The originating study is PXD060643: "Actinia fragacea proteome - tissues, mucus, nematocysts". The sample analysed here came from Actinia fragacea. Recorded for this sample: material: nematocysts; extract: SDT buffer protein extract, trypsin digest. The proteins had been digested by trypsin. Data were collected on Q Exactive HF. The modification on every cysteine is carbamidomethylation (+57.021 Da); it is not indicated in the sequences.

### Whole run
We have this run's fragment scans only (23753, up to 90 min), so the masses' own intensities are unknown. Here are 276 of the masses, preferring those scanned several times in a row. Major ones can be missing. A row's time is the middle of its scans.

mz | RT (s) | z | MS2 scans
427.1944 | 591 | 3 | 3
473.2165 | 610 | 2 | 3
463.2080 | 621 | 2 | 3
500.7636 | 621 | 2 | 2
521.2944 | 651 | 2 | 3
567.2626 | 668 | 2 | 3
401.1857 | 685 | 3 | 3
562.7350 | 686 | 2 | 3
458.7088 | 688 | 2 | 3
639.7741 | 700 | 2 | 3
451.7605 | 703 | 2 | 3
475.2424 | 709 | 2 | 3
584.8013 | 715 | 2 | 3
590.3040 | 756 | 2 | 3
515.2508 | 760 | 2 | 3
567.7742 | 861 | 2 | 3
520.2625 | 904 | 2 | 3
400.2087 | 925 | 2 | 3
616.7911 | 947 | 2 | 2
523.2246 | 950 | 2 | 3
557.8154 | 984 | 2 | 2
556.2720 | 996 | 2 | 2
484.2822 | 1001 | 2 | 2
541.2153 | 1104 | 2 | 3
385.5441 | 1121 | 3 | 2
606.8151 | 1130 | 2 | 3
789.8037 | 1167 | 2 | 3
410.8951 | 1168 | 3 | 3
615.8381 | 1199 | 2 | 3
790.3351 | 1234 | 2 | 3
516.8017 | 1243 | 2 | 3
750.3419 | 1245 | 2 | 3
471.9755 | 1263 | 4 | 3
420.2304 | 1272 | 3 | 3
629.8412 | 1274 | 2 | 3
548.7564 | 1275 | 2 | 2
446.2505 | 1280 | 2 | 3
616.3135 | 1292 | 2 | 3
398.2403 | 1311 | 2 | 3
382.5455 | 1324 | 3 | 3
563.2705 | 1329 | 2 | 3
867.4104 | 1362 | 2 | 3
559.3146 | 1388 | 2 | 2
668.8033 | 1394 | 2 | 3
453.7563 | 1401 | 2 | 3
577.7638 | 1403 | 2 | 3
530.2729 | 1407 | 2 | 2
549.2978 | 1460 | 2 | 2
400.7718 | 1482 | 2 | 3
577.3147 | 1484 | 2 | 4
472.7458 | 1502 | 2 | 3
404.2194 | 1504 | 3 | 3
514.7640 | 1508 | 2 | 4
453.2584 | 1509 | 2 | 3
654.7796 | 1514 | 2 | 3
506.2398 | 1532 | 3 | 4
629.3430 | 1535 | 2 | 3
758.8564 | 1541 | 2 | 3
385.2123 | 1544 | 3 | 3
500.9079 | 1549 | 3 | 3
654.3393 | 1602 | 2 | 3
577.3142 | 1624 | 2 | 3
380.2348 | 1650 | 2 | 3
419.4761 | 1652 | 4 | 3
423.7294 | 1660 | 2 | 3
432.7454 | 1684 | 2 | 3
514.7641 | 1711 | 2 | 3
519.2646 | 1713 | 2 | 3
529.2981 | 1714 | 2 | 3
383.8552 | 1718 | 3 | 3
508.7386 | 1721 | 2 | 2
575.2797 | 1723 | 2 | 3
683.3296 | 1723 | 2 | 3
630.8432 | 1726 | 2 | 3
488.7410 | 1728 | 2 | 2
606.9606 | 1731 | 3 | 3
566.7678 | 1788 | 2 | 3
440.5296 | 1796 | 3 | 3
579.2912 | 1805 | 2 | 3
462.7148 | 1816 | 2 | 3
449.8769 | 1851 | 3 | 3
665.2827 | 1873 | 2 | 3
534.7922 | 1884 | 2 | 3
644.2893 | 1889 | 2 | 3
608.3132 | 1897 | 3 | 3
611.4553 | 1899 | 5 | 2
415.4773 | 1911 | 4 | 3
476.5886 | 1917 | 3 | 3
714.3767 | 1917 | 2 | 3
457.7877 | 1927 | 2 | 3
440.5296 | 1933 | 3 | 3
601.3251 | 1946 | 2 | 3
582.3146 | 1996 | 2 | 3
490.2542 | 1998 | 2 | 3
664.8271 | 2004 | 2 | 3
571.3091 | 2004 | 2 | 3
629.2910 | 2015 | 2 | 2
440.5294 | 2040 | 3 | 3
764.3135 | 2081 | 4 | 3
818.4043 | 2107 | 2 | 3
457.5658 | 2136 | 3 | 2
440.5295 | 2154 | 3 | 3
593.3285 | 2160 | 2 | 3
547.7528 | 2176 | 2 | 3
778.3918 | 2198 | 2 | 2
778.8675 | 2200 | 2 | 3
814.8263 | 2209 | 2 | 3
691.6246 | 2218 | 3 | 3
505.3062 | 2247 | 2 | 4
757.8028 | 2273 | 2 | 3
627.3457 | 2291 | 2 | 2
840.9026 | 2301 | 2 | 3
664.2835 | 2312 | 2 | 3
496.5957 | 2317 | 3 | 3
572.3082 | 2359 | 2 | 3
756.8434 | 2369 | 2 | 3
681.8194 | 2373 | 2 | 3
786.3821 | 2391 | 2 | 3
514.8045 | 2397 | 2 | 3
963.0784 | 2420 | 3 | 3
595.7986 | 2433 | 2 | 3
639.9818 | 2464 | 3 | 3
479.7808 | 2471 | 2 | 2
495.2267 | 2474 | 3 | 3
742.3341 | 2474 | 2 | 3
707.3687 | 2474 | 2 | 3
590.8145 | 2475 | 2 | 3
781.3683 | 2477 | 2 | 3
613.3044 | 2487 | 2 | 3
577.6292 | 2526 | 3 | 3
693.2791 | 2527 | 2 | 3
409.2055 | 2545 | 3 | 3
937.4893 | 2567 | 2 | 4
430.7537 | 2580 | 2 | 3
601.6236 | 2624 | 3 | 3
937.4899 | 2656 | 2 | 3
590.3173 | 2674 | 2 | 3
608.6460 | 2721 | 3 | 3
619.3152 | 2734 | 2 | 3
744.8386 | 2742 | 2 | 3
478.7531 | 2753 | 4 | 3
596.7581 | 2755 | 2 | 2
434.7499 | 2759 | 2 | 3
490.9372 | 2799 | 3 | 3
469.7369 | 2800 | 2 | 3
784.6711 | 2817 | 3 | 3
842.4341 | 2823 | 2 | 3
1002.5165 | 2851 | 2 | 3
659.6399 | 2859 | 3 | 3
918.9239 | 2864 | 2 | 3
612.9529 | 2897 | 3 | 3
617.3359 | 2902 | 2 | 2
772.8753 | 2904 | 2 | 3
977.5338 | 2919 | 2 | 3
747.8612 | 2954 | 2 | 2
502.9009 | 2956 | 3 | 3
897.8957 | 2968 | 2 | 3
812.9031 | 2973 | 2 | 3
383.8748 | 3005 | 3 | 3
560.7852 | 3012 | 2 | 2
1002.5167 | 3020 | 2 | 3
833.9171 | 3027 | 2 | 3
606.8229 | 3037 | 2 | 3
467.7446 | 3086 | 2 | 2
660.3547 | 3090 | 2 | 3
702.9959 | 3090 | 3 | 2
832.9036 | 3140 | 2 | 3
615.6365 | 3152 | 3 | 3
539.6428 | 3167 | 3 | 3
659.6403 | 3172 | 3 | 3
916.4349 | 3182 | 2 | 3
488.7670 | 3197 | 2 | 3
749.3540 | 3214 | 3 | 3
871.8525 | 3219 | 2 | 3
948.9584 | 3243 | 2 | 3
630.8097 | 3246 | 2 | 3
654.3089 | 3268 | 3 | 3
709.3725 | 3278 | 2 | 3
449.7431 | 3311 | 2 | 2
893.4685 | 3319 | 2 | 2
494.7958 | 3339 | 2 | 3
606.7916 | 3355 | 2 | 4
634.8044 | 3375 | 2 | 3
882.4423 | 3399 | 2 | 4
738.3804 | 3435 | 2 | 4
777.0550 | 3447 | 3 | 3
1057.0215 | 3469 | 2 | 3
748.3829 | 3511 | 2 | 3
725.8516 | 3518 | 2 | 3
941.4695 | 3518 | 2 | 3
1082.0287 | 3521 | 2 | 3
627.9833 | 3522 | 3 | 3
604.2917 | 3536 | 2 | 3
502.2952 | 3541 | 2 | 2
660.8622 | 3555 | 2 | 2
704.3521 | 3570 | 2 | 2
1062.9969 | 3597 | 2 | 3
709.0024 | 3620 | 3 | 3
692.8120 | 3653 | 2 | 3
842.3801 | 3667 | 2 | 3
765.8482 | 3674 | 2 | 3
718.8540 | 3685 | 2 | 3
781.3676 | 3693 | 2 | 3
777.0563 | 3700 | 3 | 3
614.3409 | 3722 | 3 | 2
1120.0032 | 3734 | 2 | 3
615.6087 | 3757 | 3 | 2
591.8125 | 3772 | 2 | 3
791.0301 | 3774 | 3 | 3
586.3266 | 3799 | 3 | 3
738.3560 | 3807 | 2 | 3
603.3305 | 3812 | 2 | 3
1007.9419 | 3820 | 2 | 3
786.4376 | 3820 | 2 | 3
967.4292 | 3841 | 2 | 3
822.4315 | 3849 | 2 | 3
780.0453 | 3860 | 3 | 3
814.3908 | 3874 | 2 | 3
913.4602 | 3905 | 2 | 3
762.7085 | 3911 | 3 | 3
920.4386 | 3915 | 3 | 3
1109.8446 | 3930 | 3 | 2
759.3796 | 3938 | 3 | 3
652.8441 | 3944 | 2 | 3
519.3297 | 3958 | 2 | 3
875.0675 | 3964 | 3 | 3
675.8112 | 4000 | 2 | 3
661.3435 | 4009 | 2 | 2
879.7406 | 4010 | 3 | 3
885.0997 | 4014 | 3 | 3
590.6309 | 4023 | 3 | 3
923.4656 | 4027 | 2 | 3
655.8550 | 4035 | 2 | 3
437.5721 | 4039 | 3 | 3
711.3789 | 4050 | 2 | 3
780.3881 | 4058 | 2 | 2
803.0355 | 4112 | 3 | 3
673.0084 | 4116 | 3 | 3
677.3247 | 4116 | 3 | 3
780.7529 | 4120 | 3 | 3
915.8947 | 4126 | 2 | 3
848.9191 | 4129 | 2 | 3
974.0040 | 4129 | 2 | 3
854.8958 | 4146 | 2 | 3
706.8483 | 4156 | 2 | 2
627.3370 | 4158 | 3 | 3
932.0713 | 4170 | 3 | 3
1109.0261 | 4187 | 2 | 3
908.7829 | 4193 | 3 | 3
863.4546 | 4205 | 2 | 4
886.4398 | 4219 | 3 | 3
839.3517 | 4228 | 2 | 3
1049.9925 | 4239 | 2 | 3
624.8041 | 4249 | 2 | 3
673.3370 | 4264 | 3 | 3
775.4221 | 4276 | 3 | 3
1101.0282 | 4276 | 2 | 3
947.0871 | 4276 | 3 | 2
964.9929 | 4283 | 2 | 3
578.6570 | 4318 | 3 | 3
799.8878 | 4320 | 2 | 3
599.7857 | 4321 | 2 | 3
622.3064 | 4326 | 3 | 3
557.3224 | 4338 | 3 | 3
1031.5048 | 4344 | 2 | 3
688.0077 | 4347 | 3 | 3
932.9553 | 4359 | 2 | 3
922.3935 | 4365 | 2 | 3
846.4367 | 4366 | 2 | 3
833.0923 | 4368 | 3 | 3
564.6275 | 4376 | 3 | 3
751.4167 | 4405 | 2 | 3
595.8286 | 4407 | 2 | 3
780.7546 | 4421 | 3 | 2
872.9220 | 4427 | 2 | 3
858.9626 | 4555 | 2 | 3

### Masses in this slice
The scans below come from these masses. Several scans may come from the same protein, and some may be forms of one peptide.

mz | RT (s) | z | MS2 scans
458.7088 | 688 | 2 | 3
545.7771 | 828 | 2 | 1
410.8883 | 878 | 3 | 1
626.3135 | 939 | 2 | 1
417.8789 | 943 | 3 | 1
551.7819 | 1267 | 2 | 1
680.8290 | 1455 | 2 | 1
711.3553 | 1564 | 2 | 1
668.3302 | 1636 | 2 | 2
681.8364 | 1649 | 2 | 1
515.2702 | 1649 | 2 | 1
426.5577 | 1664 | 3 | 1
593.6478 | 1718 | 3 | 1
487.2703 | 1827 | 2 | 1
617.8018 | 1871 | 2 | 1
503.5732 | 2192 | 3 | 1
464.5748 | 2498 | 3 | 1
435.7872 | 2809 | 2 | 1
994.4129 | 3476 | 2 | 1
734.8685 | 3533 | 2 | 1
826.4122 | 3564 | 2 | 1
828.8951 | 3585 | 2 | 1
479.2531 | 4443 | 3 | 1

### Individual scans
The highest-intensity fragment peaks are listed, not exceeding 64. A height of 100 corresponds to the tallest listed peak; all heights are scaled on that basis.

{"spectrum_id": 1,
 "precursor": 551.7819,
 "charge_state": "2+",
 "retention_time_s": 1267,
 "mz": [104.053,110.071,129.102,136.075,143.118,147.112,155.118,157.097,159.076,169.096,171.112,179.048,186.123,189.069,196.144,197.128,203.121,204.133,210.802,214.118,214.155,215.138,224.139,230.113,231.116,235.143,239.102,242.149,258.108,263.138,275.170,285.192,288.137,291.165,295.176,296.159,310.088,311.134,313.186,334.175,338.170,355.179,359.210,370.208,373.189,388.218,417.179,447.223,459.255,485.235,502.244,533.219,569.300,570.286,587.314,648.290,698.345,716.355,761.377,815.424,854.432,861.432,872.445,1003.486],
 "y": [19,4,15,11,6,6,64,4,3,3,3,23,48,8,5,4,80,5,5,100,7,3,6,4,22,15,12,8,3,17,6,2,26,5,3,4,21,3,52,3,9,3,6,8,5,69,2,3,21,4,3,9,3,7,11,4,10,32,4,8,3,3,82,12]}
Interpreted peaks: 147.112 y1+, 204.133 y2+, 291.165 y3+, 388.218 y4+, 459.255 y5+, 587.314 y6+, 716.355 y7+, 815.424 y8+, 872.445 y9+, 1003.486 y10+, 502.244 y10++, 231.116 b2+, 288.137 b3+, 129.102 y1-H2O+, 186.123 y2-H2O+, 370.208 y4-H2O+, 569.300 y6-H2O+, 570.286 y6-NH3+, 698.345 y7-H2O+, 854.432 y9-H2O+, 203.121 a2+, 157.097 int GV, 169.096 int AP, 189.069 int MG, 230.113 int EQ-CO, 258.108 int EQ, 417.179 int MGVE, 104.053 immonium M
Best match: VMGVEQAPSGK
Estimated confidence: 0.99

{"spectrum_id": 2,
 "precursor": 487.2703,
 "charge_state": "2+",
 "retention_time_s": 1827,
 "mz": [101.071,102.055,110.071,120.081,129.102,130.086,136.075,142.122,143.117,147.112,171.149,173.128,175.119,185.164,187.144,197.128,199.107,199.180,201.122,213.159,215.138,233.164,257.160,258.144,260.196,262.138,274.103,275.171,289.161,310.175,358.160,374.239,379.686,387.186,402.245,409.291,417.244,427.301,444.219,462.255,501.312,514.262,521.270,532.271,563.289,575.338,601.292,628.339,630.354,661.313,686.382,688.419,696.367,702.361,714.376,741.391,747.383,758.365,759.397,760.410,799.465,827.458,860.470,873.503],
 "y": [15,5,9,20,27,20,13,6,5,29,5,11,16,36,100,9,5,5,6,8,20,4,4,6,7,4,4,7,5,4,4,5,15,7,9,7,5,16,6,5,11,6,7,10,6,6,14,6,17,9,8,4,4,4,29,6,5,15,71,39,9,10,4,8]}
Interpreted peaks: 175.119 y1+, 289.161 y2+, 402.245 y3+, 501.312 y4+, 630.354 y5+, 759.397 y6+, 215.138 b2+, 741.391 y6-H2O+, 197.128 b2-H2O+, 187.144 a2+, 358.160 int EEV, 102.055 immonium E
Best match: TIEEVINR
Estimated confidence: 0.99
Probably mixed in: LTPEDIER/2 at m/z 486.75, with 417.244 y3+, 532.271 y4+, 661.313 y5+, 758.365 y6+

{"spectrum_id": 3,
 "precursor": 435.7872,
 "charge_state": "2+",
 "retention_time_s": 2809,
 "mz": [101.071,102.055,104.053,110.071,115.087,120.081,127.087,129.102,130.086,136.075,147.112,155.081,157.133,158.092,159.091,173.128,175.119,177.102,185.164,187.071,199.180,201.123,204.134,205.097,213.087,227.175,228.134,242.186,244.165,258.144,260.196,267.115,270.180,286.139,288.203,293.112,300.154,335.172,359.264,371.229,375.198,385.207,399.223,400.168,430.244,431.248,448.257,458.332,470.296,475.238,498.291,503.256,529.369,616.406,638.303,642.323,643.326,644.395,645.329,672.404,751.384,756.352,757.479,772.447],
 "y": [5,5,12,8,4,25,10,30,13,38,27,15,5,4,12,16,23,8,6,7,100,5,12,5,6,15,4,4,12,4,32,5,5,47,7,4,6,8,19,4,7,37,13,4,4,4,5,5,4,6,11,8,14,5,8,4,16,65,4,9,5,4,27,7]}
Interpreted peaks: 147.112 y1+, 260.196 y2+, 359.264 y3+, 458.332 y4+, 529.369 y5+, 644.395 y6+, 757.479 y7+, 227.175 b2+, 129.102 y1-H2O+, 130.086 y1-NH3+, 242.186 y2-H2O+, 199.180 a2+, 270.180 int AVV, 286.139 int DAV, 300.154 int LDA, 385.207 int DAVV, 399.223 int LDAV
Best match: LLDAVVIK
Estimated confidence: 0.99

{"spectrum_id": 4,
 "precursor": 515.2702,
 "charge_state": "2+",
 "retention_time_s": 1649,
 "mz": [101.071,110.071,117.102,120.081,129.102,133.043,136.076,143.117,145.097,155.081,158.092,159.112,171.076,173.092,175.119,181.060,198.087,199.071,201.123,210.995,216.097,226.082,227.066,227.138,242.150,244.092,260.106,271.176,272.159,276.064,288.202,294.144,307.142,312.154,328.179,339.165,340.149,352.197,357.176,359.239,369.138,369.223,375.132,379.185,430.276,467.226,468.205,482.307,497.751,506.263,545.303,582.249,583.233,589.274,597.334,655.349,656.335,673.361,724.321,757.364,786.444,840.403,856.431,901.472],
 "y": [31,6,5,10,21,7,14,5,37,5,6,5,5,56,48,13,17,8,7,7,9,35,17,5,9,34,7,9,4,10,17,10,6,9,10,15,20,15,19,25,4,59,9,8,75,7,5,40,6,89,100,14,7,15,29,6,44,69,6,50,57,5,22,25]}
Interpreted peaks: 175.119 y1+, 288.202 y2+, 359.239 y3+, 430.276 y4+, 545.303 y5+, 673.361 y6+, 786.444 y7+, 901.472 y8+, 244.092 b2+, 357.176 b3+, 158.092 y1-NH3+, 271.176 y2-NH3+, 655.349 y6-H2O+, 656.335 y6-NH3+, 328.179 y6-H2O++, 226.082 b2-H2O+, 227.066 b2-NH3+, 339.165 b3-H2O+, 340.149 b3-NH3+, 467.226 b4-H2O+, 468.205 b4-NH3+, 582.249 b5-H2O+, 583.233 b5-NH3+, 724.321 b7-H2O+, 101.071 a1+, 216.097 a2+, 506.263 p-H2O++, 242.150 int LQ
Best match: QDLQDAALR
Estimated confidence: 0.99
Probably mixed in: TAVCDIPPR/2 at m/z 514.76, with 173.092 b2+, 272.159 b3+, 369.223 y3+, 482.307 y4+, 597.334 y5+, 757.364 y6+, 856.431 y7+

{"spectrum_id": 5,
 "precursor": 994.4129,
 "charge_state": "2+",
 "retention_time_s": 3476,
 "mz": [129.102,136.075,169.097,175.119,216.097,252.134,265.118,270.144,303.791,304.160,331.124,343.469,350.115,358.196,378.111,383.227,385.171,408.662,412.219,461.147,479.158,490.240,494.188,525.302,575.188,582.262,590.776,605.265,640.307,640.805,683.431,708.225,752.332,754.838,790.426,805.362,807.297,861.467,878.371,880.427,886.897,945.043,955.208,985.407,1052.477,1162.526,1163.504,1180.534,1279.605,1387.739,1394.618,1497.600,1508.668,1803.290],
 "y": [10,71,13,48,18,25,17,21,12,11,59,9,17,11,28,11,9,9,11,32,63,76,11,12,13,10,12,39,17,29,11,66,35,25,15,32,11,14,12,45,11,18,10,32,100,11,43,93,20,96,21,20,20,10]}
Interpreted peaks: none made
Best match: no peptide assigned

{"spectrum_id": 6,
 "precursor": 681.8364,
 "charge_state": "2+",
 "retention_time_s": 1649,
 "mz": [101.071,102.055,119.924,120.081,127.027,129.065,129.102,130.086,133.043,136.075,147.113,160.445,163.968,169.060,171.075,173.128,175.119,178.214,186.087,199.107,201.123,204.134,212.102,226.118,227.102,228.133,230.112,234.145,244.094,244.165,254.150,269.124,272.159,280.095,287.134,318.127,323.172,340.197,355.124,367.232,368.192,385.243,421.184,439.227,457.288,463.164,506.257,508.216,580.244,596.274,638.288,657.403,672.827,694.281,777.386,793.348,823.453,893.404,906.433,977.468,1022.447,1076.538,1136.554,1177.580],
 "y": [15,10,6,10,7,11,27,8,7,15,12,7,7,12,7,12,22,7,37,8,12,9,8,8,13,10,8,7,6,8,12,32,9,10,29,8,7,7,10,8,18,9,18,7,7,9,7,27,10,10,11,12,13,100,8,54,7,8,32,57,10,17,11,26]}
Interpreted peaks: 147.113 y1+, 204.134 y2+, 421.184 y4+, 508.216 y5+, 694.281 y7+, 793.348 y8+, 906.433 y9+, 977.468 y10+, 1076.538 y11+, 1177.580 y12+, 186.087 b2+, 287.134 b3+, 129.102 y1-H2O+, 130.086 y1-NH3+, 169.060 b2-NH3+, 269.124 b3-H2O+, 368.192 b4-H2O+, 439.227 b5-H2O+, 672.827 p-H2O++, 173.128 int TV-CO, 201.123 int TV, 212.102 int QT-H2O, 230.112 int QT, 254.150 int TVA-H2O, 272.159 int TVA, 385.243 int TVAL, 101.071 immonium Q, 102.055 immonium E, 133.043 immonium C(cam)
Best match: GQTVALVGESGCGK
Estimated confidence: 0.99

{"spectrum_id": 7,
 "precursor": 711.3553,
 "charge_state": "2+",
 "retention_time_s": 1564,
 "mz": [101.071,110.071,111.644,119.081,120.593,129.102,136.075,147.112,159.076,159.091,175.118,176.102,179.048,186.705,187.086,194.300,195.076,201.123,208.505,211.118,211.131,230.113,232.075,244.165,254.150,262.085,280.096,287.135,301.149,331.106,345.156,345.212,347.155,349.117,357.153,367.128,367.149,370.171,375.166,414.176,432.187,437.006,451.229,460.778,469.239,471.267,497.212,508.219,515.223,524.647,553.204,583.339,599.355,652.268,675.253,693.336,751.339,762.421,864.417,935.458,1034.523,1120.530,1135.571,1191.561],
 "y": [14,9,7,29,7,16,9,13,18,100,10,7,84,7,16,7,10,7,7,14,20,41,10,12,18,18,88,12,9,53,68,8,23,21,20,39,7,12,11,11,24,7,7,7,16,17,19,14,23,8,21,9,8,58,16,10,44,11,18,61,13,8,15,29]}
Interpreted peaks: 147.112 y1+, 508.219 y5+, 652.268 y7+, 751.339 y8+, 864.417 y9+, 935.458 y10+, 1034.523 y11+, 1135.571 y12+, 159.076 b2+, 287.135 b3+, 129.102 y1-H2O+, 370.171 b4-H2O+, 469.239 b5-H2O+, 101.071 immonium Q
Best match: TGQTVALVGSSGCGK
Estimated confidence: 0.99

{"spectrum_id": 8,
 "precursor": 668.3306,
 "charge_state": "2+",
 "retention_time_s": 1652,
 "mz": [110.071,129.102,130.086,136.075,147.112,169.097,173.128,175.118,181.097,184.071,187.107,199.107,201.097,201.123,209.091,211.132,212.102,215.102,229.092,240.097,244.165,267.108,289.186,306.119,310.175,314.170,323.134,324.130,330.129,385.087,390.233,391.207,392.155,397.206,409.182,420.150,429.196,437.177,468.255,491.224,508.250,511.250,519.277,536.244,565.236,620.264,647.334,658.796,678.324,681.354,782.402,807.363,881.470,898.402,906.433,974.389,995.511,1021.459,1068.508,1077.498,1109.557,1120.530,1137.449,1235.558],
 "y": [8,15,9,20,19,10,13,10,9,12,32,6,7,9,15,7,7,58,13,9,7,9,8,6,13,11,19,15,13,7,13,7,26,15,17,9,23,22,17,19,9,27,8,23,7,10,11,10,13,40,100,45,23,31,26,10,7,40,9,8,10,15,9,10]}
Interpreted peaks: 147.112 y1+, 310.175 y2+, 397.206 y3+, 511.250 y4+, 681.354 y6+, 782.402 y7+, 881.470 y8+, 995.511 y9+, 1109.557 y10+, 129.102 y1-H2O+, 130.086 y1-NH3+, 209.091 b2-H2O+, 323.134 b3-H2O+, 437.177 b4-H2O+, 536.244 b5-H2O+, 199.107 a2+, 136.075 immonium Y
Best match: EPNNVTGINSYK
Estimated confidence: 0.99

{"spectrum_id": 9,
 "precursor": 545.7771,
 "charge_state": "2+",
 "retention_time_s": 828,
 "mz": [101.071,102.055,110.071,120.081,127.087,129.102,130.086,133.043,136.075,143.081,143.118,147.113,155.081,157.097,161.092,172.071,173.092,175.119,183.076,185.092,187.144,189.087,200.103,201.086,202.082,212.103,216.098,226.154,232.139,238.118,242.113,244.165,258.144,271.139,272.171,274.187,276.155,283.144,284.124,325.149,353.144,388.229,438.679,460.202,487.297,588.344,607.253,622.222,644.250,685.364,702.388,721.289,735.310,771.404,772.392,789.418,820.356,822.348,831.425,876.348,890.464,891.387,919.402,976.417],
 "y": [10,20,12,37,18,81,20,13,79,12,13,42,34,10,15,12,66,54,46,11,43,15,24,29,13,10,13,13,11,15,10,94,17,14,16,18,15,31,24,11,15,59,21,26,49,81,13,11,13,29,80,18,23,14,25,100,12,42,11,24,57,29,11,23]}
Interpreted peaks: 175.119 y1+, 274.187 y2+, 388.229 y3+, 487.297 y4+, 588.344 y5+, 702.388 y6+, 789.418 y7+, 890.464 y8+, 201.086 b2+, 685.364 y6-NH3+, 771.404 y7-H2O+, 772.392 y7-NH3+, 183.076 b2-H2O+, 284.124 b3-H2O+, 102.055 a1+, 173.092 a2+, 161.092 int TS-CO, 189.087 int TS, 202.082 int SN, 216.098 int NT
Best match: EATSNTVNVR
Estimated confidence: 0.99

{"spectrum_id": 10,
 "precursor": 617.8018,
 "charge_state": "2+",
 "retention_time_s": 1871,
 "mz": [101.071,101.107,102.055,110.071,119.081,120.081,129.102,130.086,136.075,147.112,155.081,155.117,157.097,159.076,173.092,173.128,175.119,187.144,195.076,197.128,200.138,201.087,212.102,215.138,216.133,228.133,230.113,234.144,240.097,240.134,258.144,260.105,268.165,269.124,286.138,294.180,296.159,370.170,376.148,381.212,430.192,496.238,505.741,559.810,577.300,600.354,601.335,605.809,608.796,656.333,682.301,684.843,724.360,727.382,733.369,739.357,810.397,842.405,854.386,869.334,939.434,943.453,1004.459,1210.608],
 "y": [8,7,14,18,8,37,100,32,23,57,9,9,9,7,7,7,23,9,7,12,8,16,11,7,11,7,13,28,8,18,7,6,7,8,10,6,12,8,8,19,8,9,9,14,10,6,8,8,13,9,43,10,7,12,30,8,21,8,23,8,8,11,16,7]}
Interpreted peaks: 147.112 y1+, 234.144 y2+, 381.212 y3+, 496.238 y4+, 682.301 y6+, 810.397 y7+, 939.434 y8+, 505.741 y9++, 296.159 b3+, 739.357 b7+, 854.386 b8+, 129.102 y1-H2O+, 130.086 y1-NH3+, 216.133 y2-H2O+, 197.128 a2+, 268.165 a3+, 608.796 p-H2O++, 430.192 int KGED, 101.071 immonium Q, 101.107 immonium K, 102.055 immonium E, 120.081 immonium F
Best match: [-17.0265]-QLAEKGEDFSK
Estimated confidence: 0.99

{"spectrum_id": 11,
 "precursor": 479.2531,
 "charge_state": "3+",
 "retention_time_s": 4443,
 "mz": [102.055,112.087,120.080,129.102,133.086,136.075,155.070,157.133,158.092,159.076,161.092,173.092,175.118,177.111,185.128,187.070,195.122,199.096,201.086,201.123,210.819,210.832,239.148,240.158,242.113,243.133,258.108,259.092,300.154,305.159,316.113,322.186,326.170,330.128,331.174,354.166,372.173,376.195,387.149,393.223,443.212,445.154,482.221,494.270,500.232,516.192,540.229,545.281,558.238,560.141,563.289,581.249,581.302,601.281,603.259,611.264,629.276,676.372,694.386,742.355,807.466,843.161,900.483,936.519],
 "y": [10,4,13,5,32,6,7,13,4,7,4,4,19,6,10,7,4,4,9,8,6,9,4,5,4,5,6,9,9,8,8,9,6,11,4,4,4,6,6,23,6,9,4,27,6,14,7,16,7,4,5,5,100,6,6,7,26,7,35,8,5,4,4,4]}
Interpreted peaks: 175.118 y1+, 322.186 y2+, 393.223 y3+, 494.270 y4+, 581.302 y5+, 694.386 y6+, 807.466 y7+, 936.519 y8+, 185.128 b2+, 300.154 b3+, 500.232 b5+, 629.276 b6+, 742.355 b7+, 158.092 y1-NH3+, 305.159 y2-NH3+, 376.195 y3-NH3+, 563.289 y5-H2O+, 676.372 y6-H2O+, 482.221 b5-H2O+, 611.264 b6-H2O+, 157.133 a2+, 601.281 a6+, 159.076 int AD-CO, 173.092 int TA, 187.070 int AD, 201.086 int AE, 201.123 int LS, 243.133 int EL, 258.108 int ADA, 259.092 int EE, 316.113 int DAE, 330.128 int AEE, 354.166 int EEL-H2O, 372.173 int EEL, 387.149 int ADAE, 443.212 int AEEL, 445.154 int DAEE, 102.055 immonium E, 112.087 immonium R-NH3, 120.080 immonium F
Best match: IADAEELLSTAFR
Estimated confidence: 0.99

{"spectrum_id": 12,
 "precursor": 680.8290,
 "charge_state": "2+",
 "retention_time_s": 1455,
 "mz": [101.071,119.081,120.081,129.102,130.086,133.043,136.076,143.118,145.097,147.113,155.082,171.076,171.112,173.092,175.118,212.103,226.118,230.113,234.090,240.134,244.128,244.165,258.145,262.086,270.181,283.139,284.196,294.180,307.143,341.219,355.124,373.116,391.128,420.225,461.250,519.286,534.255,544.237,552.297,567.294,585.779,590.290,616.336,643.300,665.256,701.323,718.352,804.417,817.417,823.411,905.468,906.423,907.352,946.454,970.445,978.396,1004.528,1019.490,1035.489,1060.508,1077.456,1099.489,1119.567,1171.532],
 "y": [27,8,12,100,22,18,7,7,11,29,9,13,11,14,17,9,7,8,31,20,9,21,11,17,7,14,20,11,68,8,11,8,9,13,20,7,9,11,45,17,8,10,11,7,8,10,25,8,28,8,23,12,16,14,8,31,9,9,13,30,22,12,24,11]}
Interpreted peaks: 147.113 y1+, 461.250 y3+, 590.290 y4+, 718.352 y5+, 817.417 y6+, 946.454 y7+, 1060.508 y8+, 173.092 b2+, 544.237 b5+, 643.300 b6+, 129.102 y1-H2O+, 130.086 y1-NH3+, 258.145 y2-NH3+, 701.323 y5-NH3+, 1171.532 y9-NH3+, 585.779 y9-H2O++, 155.082 b2-H2O+, 283.139 b3-H2O+, 145.097 a2+, 101.071 immonium Q
Best match: ATQNEVQEWQK
Estimated confidence: 0.99

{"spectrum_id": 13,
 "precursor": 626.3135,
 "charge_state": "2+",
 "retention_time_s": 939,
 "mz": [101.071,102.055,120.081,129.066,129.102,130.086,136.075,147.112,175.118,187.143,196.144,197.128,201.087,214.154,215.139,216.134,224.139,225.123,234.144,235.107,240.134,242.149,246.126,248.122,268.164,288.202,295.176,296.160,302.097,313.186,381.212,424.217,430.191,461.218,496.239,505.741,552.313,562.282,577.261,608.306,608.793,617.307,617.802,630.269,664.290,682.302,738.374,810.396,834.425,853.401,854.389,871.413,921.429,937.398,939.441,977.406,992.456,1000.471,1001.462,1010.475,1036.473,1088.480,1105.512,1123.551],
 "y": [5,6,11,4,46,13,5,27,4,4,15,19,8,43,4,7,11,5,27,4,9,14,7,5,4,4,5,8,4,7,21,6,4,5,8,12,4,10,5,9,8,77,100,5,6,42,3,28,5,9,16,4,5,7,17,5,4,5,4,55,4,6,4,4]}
Relative to scan 10, this peptide measures about 17.02 Da heavier. Recurring here: that scan's y1+, y2+, y3+, y4+, y6+, y7+, y8+ and y9++. Shifted by that mass: that scan's b3+ to 313.186, b8+ to 871.413.
Interpreted peaks: 147.112 y1+, 234.144 y2+, 381.212 y3+, 496.239 y4+, 682.302 y6+, 810.396 y7+, 939.441 y8+, 1010.475 y9+, 505.741 y9++, 1123.551 y10+, 562.282 y10++, 242.149 b2+, 313.186 b3+, 871.413 b8+, 1105.512 b10+, 129.102 y1-H2O+, 130.086 y1-NH3+, 216.134 y2-H2O+, 664.290 y6-H2O+, 921.429 y8-H2O+, 461.218 y8-H2O++, 992.456 y9-H2O+, 224.139 b2-H2O+, 225.123 b2-NH3+, 295.176 b3-H2O+, 296.160 b3-NH3+, 424.217 b4-H2O+, 552.313 b5-H2O+, 738.374 b7-H2O+, 853.401 b8-H2O+, 854.389 b8-NH3+, 1000.471 b9-H2O+, 1001.462 b9-NH3+, 1088.480 b10-NH3+, 101.071 a1+, 214.154 a2+, 617.307 p-H2O++, 617.802 p-NH3++, 201.087 int AE, 235.107 int FS, 302.097 int GED, 430.191 int KGED, 102.055 immonium E, 120.081 immonium F
Best match: QLAEKGEDFSK
Estimated confidence: 0.99

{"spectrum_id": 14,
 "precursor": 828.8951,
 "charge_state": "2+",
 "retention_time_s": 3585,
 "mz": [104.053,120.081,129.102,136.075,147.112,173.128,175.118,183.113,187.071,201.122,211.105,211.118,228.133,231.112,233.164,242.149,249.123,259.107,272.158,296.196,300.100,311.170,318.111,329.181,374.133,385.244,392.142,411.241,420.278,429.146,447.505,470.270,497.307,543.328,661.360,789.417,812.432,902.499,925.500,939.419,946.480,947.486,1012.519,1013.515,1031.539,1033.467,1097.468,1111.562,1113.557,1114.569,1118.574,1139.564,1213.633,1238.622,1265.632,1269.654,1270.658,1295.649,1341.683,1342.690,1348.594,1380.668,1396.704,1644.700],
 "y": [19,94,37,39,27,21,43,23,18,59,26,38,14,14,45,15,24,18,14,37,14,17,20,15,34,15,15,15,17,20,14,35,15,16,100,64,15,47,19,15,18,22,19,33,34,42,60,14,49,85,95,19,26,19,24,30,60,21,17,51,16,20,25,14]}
Interpreted peaks: 175.118 y1+, 661.360 y6+, 789.417 y7+, 902.499 y8+, 1031.539 y9+, 1118.574 y10+, 1265.632 y11+, 1380.668 y12+, 392.142 b3+, 259.107 b2-H2O+, 374.133 b3-H2O+, 249.123 a2+, 120.081 immonium F
Best match: EFDFSELQGQTTVR
Estimated confidence: 0.99

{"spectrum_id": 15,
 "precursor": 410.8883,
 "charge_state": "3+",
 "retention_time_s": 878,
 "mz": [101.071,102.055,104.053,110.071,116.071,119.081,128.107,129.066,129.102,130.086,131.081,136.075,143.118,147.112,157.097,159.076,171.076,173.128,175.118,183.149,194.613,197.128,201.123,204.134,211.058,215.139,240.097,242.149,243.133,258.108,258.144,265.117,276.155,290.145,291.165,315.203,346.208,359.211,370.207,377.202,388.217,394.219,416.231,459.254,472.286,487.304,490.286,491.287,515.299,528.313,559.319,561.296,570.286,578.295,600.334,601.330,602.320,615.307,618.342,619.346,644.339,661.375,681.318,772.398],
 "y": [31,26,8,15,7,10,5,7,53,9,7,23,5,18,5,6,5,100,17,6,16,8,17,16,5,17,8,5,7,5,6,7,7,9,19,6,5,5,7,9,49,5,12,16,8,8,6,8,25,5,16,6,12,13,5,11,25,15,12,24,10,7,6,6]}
Compared with scan 1, the neutral mass is about 128.09 Da heavier. Shared peaks include scan 1's y1+, y2+, y3+, y4+ and y5+. Moved by the same mass: that scan's b2+ to 359.211 (b3+ here), b3+ to 416.231 (b4+ here).
Interpreted peaks: 147.112 y1+, 204.134 y2+, 291.165 y3+, 388.217 y4+, 194.613 y4++, 459.254 y5+, 359.211 b3+, 416.231 b4+, 515.299 b5+, 644.339 b6+, 772.398 b7+, 129.102 y1-H2O+, 130.086 y1-NH3+, 370.207 y4-H2O+, 570.286 y6-NH3+, 487.304 a5+, 101.071 immonium Q, 102.055 immonium E, 104.053 immonium M
Best match: KVMGVEQAPSGK
Estimated confidence: 0.99

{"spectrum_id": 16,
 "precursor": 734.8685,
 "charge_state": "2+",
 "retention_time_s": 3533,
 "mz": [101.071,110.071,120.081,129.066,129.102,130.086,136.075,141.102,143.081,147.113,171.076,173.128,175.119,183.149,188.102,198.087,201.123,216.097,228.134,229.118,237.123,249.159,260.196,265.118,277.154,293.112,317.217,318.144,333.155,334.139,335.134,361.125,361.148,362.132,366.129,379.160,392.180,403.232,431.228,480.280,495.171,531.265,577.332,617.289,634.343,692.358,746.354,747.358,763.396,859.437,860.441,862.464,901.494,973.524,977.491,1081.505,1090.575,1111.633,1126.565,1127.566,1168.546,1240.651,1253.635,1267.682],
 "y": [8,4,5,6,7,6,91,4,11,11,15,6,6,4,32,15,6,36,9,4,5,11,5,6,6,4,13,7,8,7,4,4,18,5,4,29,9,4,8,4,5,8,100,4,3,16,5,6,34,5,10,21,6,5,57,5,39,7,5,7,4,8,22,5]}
Interpreted peaks: 147.113 y1+, 260.196 y2+, 317.217 y3+, 480.280 y4+, 577.332 y5+, 692.358 y6+, 763.396 y7+, 862.464 y8+, 977.491 y9+, 1090.575 y10+, 1253.635 y11+, 216.097 b2+, 379.160 b3+, 129.102 y1-H2O+, 130.086 y1-NH3+, 198.087 b2-H2O+, 361.148 b3-H2O+, 362.132 b3-NH3+, 188.102 a2+, 201.123 int LD-CO, 229.118 int LD, 237.123 int TY-CO, 249.159 int YL-CO, 265.118 int TY, 277.154 int YL, 318.144 int PYG, 392.180 int YLD, 431.228 int PYGL, 136.075 immonium Y
Best match: NTYLDVAN[+0.9840]PYGLK
Estimated confidence: 0.99

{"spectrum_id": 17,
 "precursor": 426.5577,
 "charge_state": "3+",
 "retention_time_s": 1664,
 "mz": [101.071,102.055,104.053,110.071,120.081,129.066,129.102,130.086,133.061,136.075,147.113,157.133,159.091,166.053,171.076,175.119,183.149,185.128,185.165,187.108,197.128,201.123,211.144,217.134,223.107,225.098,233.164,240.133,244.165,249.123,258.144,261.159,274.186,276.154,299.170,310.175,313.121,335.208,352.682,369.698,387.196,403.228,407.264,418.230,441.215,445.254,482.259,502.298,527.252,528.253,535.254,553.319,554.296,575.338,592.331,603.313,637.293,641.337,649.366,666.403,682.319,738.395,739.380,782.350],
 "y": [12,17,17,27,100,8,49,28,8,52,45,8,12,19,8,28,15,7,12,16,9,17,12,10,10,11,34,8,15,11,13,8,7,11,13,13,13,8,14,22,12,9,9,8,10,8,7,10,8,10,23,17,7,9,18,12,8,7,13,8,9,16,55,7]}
Interpreted peaks: 147.113 y1+, 276.154 y2+, 535.254 y4+, 682.319 y5+, 129.102 y1-H2O+, 130.086 y1-NH3+, 258.144 y2-H2O+, 240.133 b2-NH3+, 120.081 b2-H2O++, 482.259 b4-NH3+, 101.071 a1+, 102.055 immonium E, 104.053 immonium M
Best match: QKLEPFMQEK
Estimated confidence: 0.85

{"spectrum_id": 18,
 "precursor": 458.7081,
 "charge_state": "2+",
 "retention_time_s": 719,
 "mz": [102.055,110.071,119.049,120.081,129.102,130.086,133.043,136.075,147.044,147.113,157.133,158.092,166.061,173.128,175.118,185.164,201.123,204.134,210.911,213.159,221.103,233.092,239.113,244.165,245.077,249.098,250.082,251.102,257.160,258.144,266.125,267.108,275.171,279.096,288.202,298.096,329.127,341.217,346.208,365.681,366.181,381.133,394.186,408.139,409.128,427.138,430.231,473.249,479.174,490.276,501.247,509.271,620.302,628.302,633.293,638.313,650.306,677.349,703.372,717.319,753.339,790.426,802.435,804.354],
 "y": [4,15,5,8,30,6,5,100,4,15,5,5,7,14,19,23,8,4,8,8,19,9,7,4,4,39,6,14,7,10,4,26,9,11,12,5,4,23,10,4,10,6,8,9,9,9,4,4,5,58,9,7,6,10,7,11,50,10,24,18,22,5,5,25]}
Interpreted peaks: 147.113 y1+, 275.171 y2+, 346.208 y3+, 509.271 y4+, 638.313 y5+, 753.339 y6+, 279.096 b2+, 408.139 b3+, 129.102 y1-H2O+, 130.086 y1-NH3+, 257.160 y2-H2O+, 258.144 y2-NH3+, 620.302 y5-H2O+, 251.102 a2+, 479.174 int DEYA, 102.055 immonium E, 136.075 immonium Y
Best match: YDEYAQK
Estimated confidence: 0.99

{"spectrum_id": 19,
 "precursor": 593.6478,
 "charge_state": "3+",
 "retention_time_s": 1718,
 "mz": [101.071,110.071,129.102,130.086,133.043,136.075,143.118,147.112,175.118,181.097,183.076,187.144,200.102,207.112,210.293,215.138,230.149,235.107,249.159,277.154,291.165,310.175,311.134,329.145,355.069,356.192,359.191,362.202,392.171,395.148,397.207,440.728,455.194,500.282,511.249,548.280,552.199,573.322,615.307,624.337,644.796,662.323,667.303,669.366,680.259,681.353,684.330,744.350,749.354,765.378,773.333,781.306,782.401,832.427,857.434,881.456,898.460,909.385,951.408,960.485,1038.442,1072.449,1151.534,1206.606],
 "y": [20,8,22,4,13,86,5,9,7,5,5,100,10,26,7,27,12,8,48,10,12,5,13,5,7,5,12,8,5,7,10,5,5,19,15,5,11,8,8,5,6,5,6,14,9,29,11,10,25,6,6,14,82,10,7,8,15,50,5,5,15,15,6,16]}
Relative to scan 8, this peptide measures about 443.27 Da heavier. Shared peaks include that scan's y1+, y2+, y3+, y4+, y6+ and y7+.
Interpreted peaks: 147.112 y1+, 310.175 y2+, 397.207 y3+, 511.249 y4+, 624.337 y5+, 681.353 y6+, 782.401 y7+, 1206.606 y11+, 215.138 b2+, 573.322 b5+, 898.460 b8+, 129.102 y1-H2O+, 130.086 y1-NH3+, 765.378 y7-NH3+, 440.728 b8-H2O++, 187.144 a2+, 230.149 int TK, 359.191 int TKE, 136.075 immonium Y
Best match: TLTKEPNNVTGINSYK
Estimated confidence: 0.99

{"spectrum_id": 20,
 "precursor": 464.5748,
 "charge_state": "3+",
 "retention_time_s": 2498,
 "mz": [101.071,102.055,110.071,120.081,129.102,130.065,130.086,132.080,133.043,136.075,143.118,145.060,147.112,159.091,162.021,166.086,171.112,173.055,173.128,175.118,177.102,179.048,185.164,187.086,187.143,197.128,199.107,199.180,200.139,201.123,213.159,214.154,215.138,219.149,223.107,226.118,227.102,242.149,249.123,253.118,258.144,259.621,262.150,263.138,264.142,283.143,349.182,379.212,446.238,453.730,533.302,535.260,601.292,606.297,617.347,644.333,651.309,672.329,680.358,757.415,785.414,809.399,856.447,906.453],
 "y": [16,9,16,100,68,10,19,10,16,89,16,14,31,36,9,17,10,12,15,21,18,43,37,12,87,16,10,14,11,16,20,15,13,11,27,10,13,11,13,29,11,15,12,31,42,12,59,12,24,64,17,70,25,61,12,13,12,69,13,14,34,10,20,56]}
Interpreted peaks: 147.112 y1+, 680.358 y5+, 809.399 y6+, 906.453 y7+, 453.730 y7++, 173.055 b2+, 129.102 y1-H2O+, 130.086 y1-NH3+, 258.144 y2-H2O+, 533.302 y4-H2O+, 145.060 a2+, 102.055 immonium E, 120.081 immonium F
Best match: DGVTLPEEFKEK
Estimated confidence: 0.90

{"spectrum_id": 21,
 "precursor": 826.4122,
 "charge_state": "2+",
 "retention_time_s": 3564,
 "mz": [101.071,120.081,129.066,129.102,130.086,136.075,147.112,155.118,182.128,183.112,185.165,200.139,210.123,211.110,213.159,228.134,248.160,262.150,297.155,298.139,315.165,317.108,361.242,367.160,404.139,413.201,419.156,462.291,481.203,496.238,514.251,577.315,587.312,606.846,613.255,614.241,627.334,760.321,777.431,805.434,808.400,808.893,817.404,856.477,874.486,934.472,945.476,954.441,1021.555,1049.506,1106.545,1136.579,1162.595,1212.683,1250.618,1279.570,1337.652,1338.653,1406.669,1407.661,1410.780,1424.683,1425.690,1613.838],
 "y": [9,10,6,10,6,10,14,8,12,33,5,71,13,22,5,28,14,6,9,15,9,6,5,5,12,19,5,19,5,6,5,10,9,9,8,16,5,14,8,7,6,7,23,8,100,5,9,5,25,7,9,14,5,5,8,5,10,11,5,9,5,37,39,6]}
Interpreted peaks: 147.112 y1+, 248.160 y2+, 361.242 y3+, 462.291 y4+, 577.315 y5+, 777.431 y7+, 874.486 y8+, 1021.555 y9+, 1136.579 y10+, 1250.618 y11+, 1337.652 y12+, 1424.683 y13+, 228.134 b2+, 315.165 b3+, 129.102 y1-H2O+, 130.086 y1-NH3+, 856.477 y8-H2O+, 1406.669 y13-H2O+, 1407.661 y13-NH3+, 210.123 b2-H2O+, 211.110 b2-NH3+, 297.155 b3-H2O+, 298.139 b3-NH3+, 613.255 b6-H2O+, 614.241 b6-NH3+, 760.321 b7-H2O+, 101.071 a1+, 200.139 a2+, 817.404 p-H2O++, 317.108 int SND, 404.139 int SSND, 413.201 int PSLD, 514.251 int PSLDT, 627.334 int PSLDTL, 120.081 immonium F, 1338.653 y12+ isotope, 1425.690 y13+ isotope
Best match: QVSSNDFPSLDTLTK
Estimated confidence: 0.99

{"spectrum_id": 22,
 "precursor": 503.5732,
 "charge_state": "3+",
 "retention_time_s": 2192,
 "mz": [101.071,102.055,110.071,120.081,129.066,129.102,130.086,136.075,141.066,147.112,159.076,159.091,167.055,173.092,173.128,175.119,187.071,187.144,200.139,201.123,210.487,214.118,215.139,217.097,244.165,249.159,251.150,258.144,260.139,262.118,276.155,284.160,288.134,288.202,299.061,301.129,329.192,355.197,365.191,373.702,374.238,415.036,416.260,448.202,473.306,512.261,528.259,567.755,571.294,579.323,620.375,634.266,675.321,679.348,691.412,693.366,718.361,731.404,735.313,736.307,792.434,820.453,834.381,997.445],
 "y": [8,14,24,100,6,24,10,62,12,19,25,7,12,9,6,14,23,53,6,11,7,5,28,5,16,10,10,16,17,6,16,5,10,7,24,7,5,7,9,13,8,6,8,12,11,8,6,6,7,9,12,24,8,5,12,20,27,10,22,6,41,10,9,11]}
Interpreted peaks: 147.112 y1+, 276.155 y2+, 448.202 y4+, 634.266 y6+, 735.313 y7+, 834.381 y8+, 997.445 y9+, 567.755 y10++, 262.118 b2+, 512.261 b4+, 675.321 b5+, 129.102 y1-H2O+, 130.086 y1-NH3+, 258.144 y2-H2O+, 365.191 int NLH, 102.055 immonium E, 110.071 immonium H, 120.081 immonium F, 136.075 immonium Y
Best match: FNLHYVTGEGDEK
Estimated confidence: 0.99

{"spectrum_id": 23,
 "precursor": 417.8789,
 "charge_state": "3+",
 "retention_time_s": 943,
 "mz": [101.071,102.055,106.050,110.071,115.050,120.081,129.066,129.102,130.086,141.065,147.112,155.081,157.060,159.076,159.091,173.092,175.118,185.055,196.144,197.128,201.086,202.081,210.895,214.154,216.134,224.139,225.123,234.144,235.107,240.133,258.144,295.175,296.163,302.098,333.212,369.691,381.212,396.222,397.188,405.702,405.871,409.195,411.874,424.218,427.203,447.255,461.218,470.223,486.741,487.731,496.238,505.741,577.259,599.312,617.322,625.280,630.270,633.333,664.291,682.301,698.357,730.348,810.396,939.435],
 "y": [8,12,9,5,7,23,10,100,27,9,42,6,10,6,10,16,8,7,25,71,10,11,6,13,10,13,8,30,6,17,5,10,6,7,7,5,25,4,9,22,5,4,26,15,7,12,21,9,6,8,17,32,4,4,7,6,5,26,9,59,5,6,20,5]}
Same neutral mass as scan 13, in a different charge state and at about the same time. The peaks in common include that scan's y1+, y2+, y3+, y4+, y6+, y7+, y8+ and y9++.
Interpreted peaks: 147.112 y1+, 234.144 y2+, 381.212 y3+, 496.238 y4+, 625.280 y5+, 682.301 y6+, 810.396 y7+, 405.702 y7++, 939.435 y8+, 470.223 y8++, 505.741 y9++, 129.102 y1-H2O+, 130.086 y1-NH3+, 216.134 y2-H2O+, 664.291 y6-H2O+, 397.188 y7-NH3++, 461.218 y8-H2O++, 224.139 b2-H2O+, 225.123 b2-NH3+, 295.175 b3-H2O+, 424.218 b4-H2O+, 369.691 b7-H2O++, 427.203 b8-H2O++, 101.071 a1+, 214.154 a2+, 411.874 p-H2O+++, 173.092 int AE-CO, 201.086 int AE, 235.107 int FS, 240.133 int EK-H2O, 258.144 int EK, 302.098 int GED, 102.055 immonium E, 120.081 immonium F
Best match: QLAEKGEDFSK
Estimated confidence: 0.99

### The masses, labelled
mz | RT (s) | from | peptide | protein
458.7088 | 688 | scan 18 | YDEYAQK | threonine--tRNA ligase (A0A6P8HM74)
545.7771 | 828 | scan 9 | EATSNTVNVR | threonine--tRNA ligase (A0A6P8HM74)
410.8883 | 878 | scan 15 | KVMGVEQAPSGK | Large ribosomal subunit protein eL28 (A0A6P8HSX0)
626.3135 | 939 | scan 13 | QLAEKGEDFSK | Uncharacterized protein LOC116306116 (A0A6P8IXB5)
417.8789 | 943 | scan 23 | QLAEKGEDFSK | Uncharacterized protein LOC116306116 (A0A6P8IXB5)
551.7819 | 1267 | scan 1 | VMGVEQAPSGK | Large ribosomal subunit protein eL28 (A0A6P8HSX0)
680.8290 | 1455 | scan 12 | ATQNEVQEWQK | Serrate RNA effector molecule homolog isoform X1 (A0A6P8HFQ9)
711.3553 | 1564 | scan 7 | TGQTVALVGSSGCGK | ATP-dependent translocase ABCB1-like (A0A6P8IH00)
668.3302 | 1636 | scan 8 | EPNNVTGINSYK | Large ribosomal subunit protein eL28 (A0A6P8HSX0)
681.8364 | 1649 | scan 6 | GQTVALVGESGCGK | ATP-dependent translocase ABCB1-like (A0A6P8IH00)
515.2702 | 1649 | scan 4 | QDLQDAALR | Large ribosomal subunit protein eL28 (A0A6P8HSX0)
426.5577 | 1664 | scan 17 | QKLEPFMQEK | Serrate RNA effector molecule homolog isoform X1 (A0A6P8HFQ9)
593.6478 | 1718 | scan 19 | TLTKEPNNVTGINSYK | Large ribosomal subunit protein eL28 (A0A6P8HSX0)
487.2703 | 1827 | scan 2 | TIEEVINR | threonine--tRNA ligase (A0A6P8HM74)
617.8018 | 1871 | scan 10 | [-17.0265]-QLAEKGEDFSK | Uncharacterized protein LOC116306116 (A0A6P8IXB5)
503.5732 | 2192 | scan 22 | FNLHYVTGEGDEK | threonine--tRNA ligase (A0A6P8HM74)
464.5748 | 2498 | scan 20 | DGVTLPEEFKEK | UPF0577 protein KIAA1324-like (A0A6P8JA27)
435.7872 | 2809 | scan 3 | LLDAVVIK | Serrate RNA effector molecule homolog isoform X1 (A0A6P8HFQ9)
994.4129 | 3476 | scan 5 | unassigned | -
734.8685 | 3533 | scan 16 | NTYLDVAN[+0.9840]PYGLK | UPF0577 protein KIAA1324-like (A0A6P8JA27)
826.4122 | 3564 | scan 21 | QVSSNDFPSLDTLTK | threonine--tRNA ligase (A0A6P8HM74)
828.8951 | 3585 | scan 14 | EFDFSELQGQTTVR | UPF0577 protein KIAA1324-like (A0A6P8JA27)
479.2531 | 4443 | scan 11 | IADAEELLSTAFR | Uncharacterized protein LOC116306116 (A0A6P8IXB5)

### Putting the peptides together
- Scans 1, 4, 8, 15 and 19: 5 peptides of Large ribosomal subunit protein eL28 (LOC116294972, A0A6P8HSX0, Actinia tenebrosa). These scans cover residues 24-39, 47-58 and 105-113 of its 138 residues.
- Scans 2, 9, 18, 21 and 22: 5 peptides of threonine--tRNA ligase (LOC116290783, A0A6P8HM74, Actinia tenebrosa). These scans cover residues 221-235, 599-611, 658-664, 708-717 and 728-735 of its 751 residues.
- Scans 3, 12 and 17: 3 peptides of Serrate RNA effector molecule homolog isoform X1 (LOC116292141, A0A6P8HFQ9, Actinia tenebrosa). These scans cover residues 253-260, 962-972 and 976-985 of its 1183 residues.
- Scans 6 and 7: 2 peptides of ATP-dependent translocase ABCB1-like (LOC116301227, A0A6P8IH00, Actinia tenebrosa). These scans cover residues 440-453 and 1101-1115 of its 1319 residues.
- Scans 10, 11, 13 and 23: 2 peptides of Uncharacterized protein LOC116306116 (LOC116306116, A0A6P8IXB5, Actinia tenebrosa). These scans cover residues 85-95 and 532-544 of its 558 residues.
- Scans 14, 16 and 20: 3 peptides of UPF0577 protein KIAA1324-like (LOC116307539, A0A6P8JA27, Actinia tenebrosa). These scans cover residues 617-629, 661-674 and 874-885 of its 1023 residues.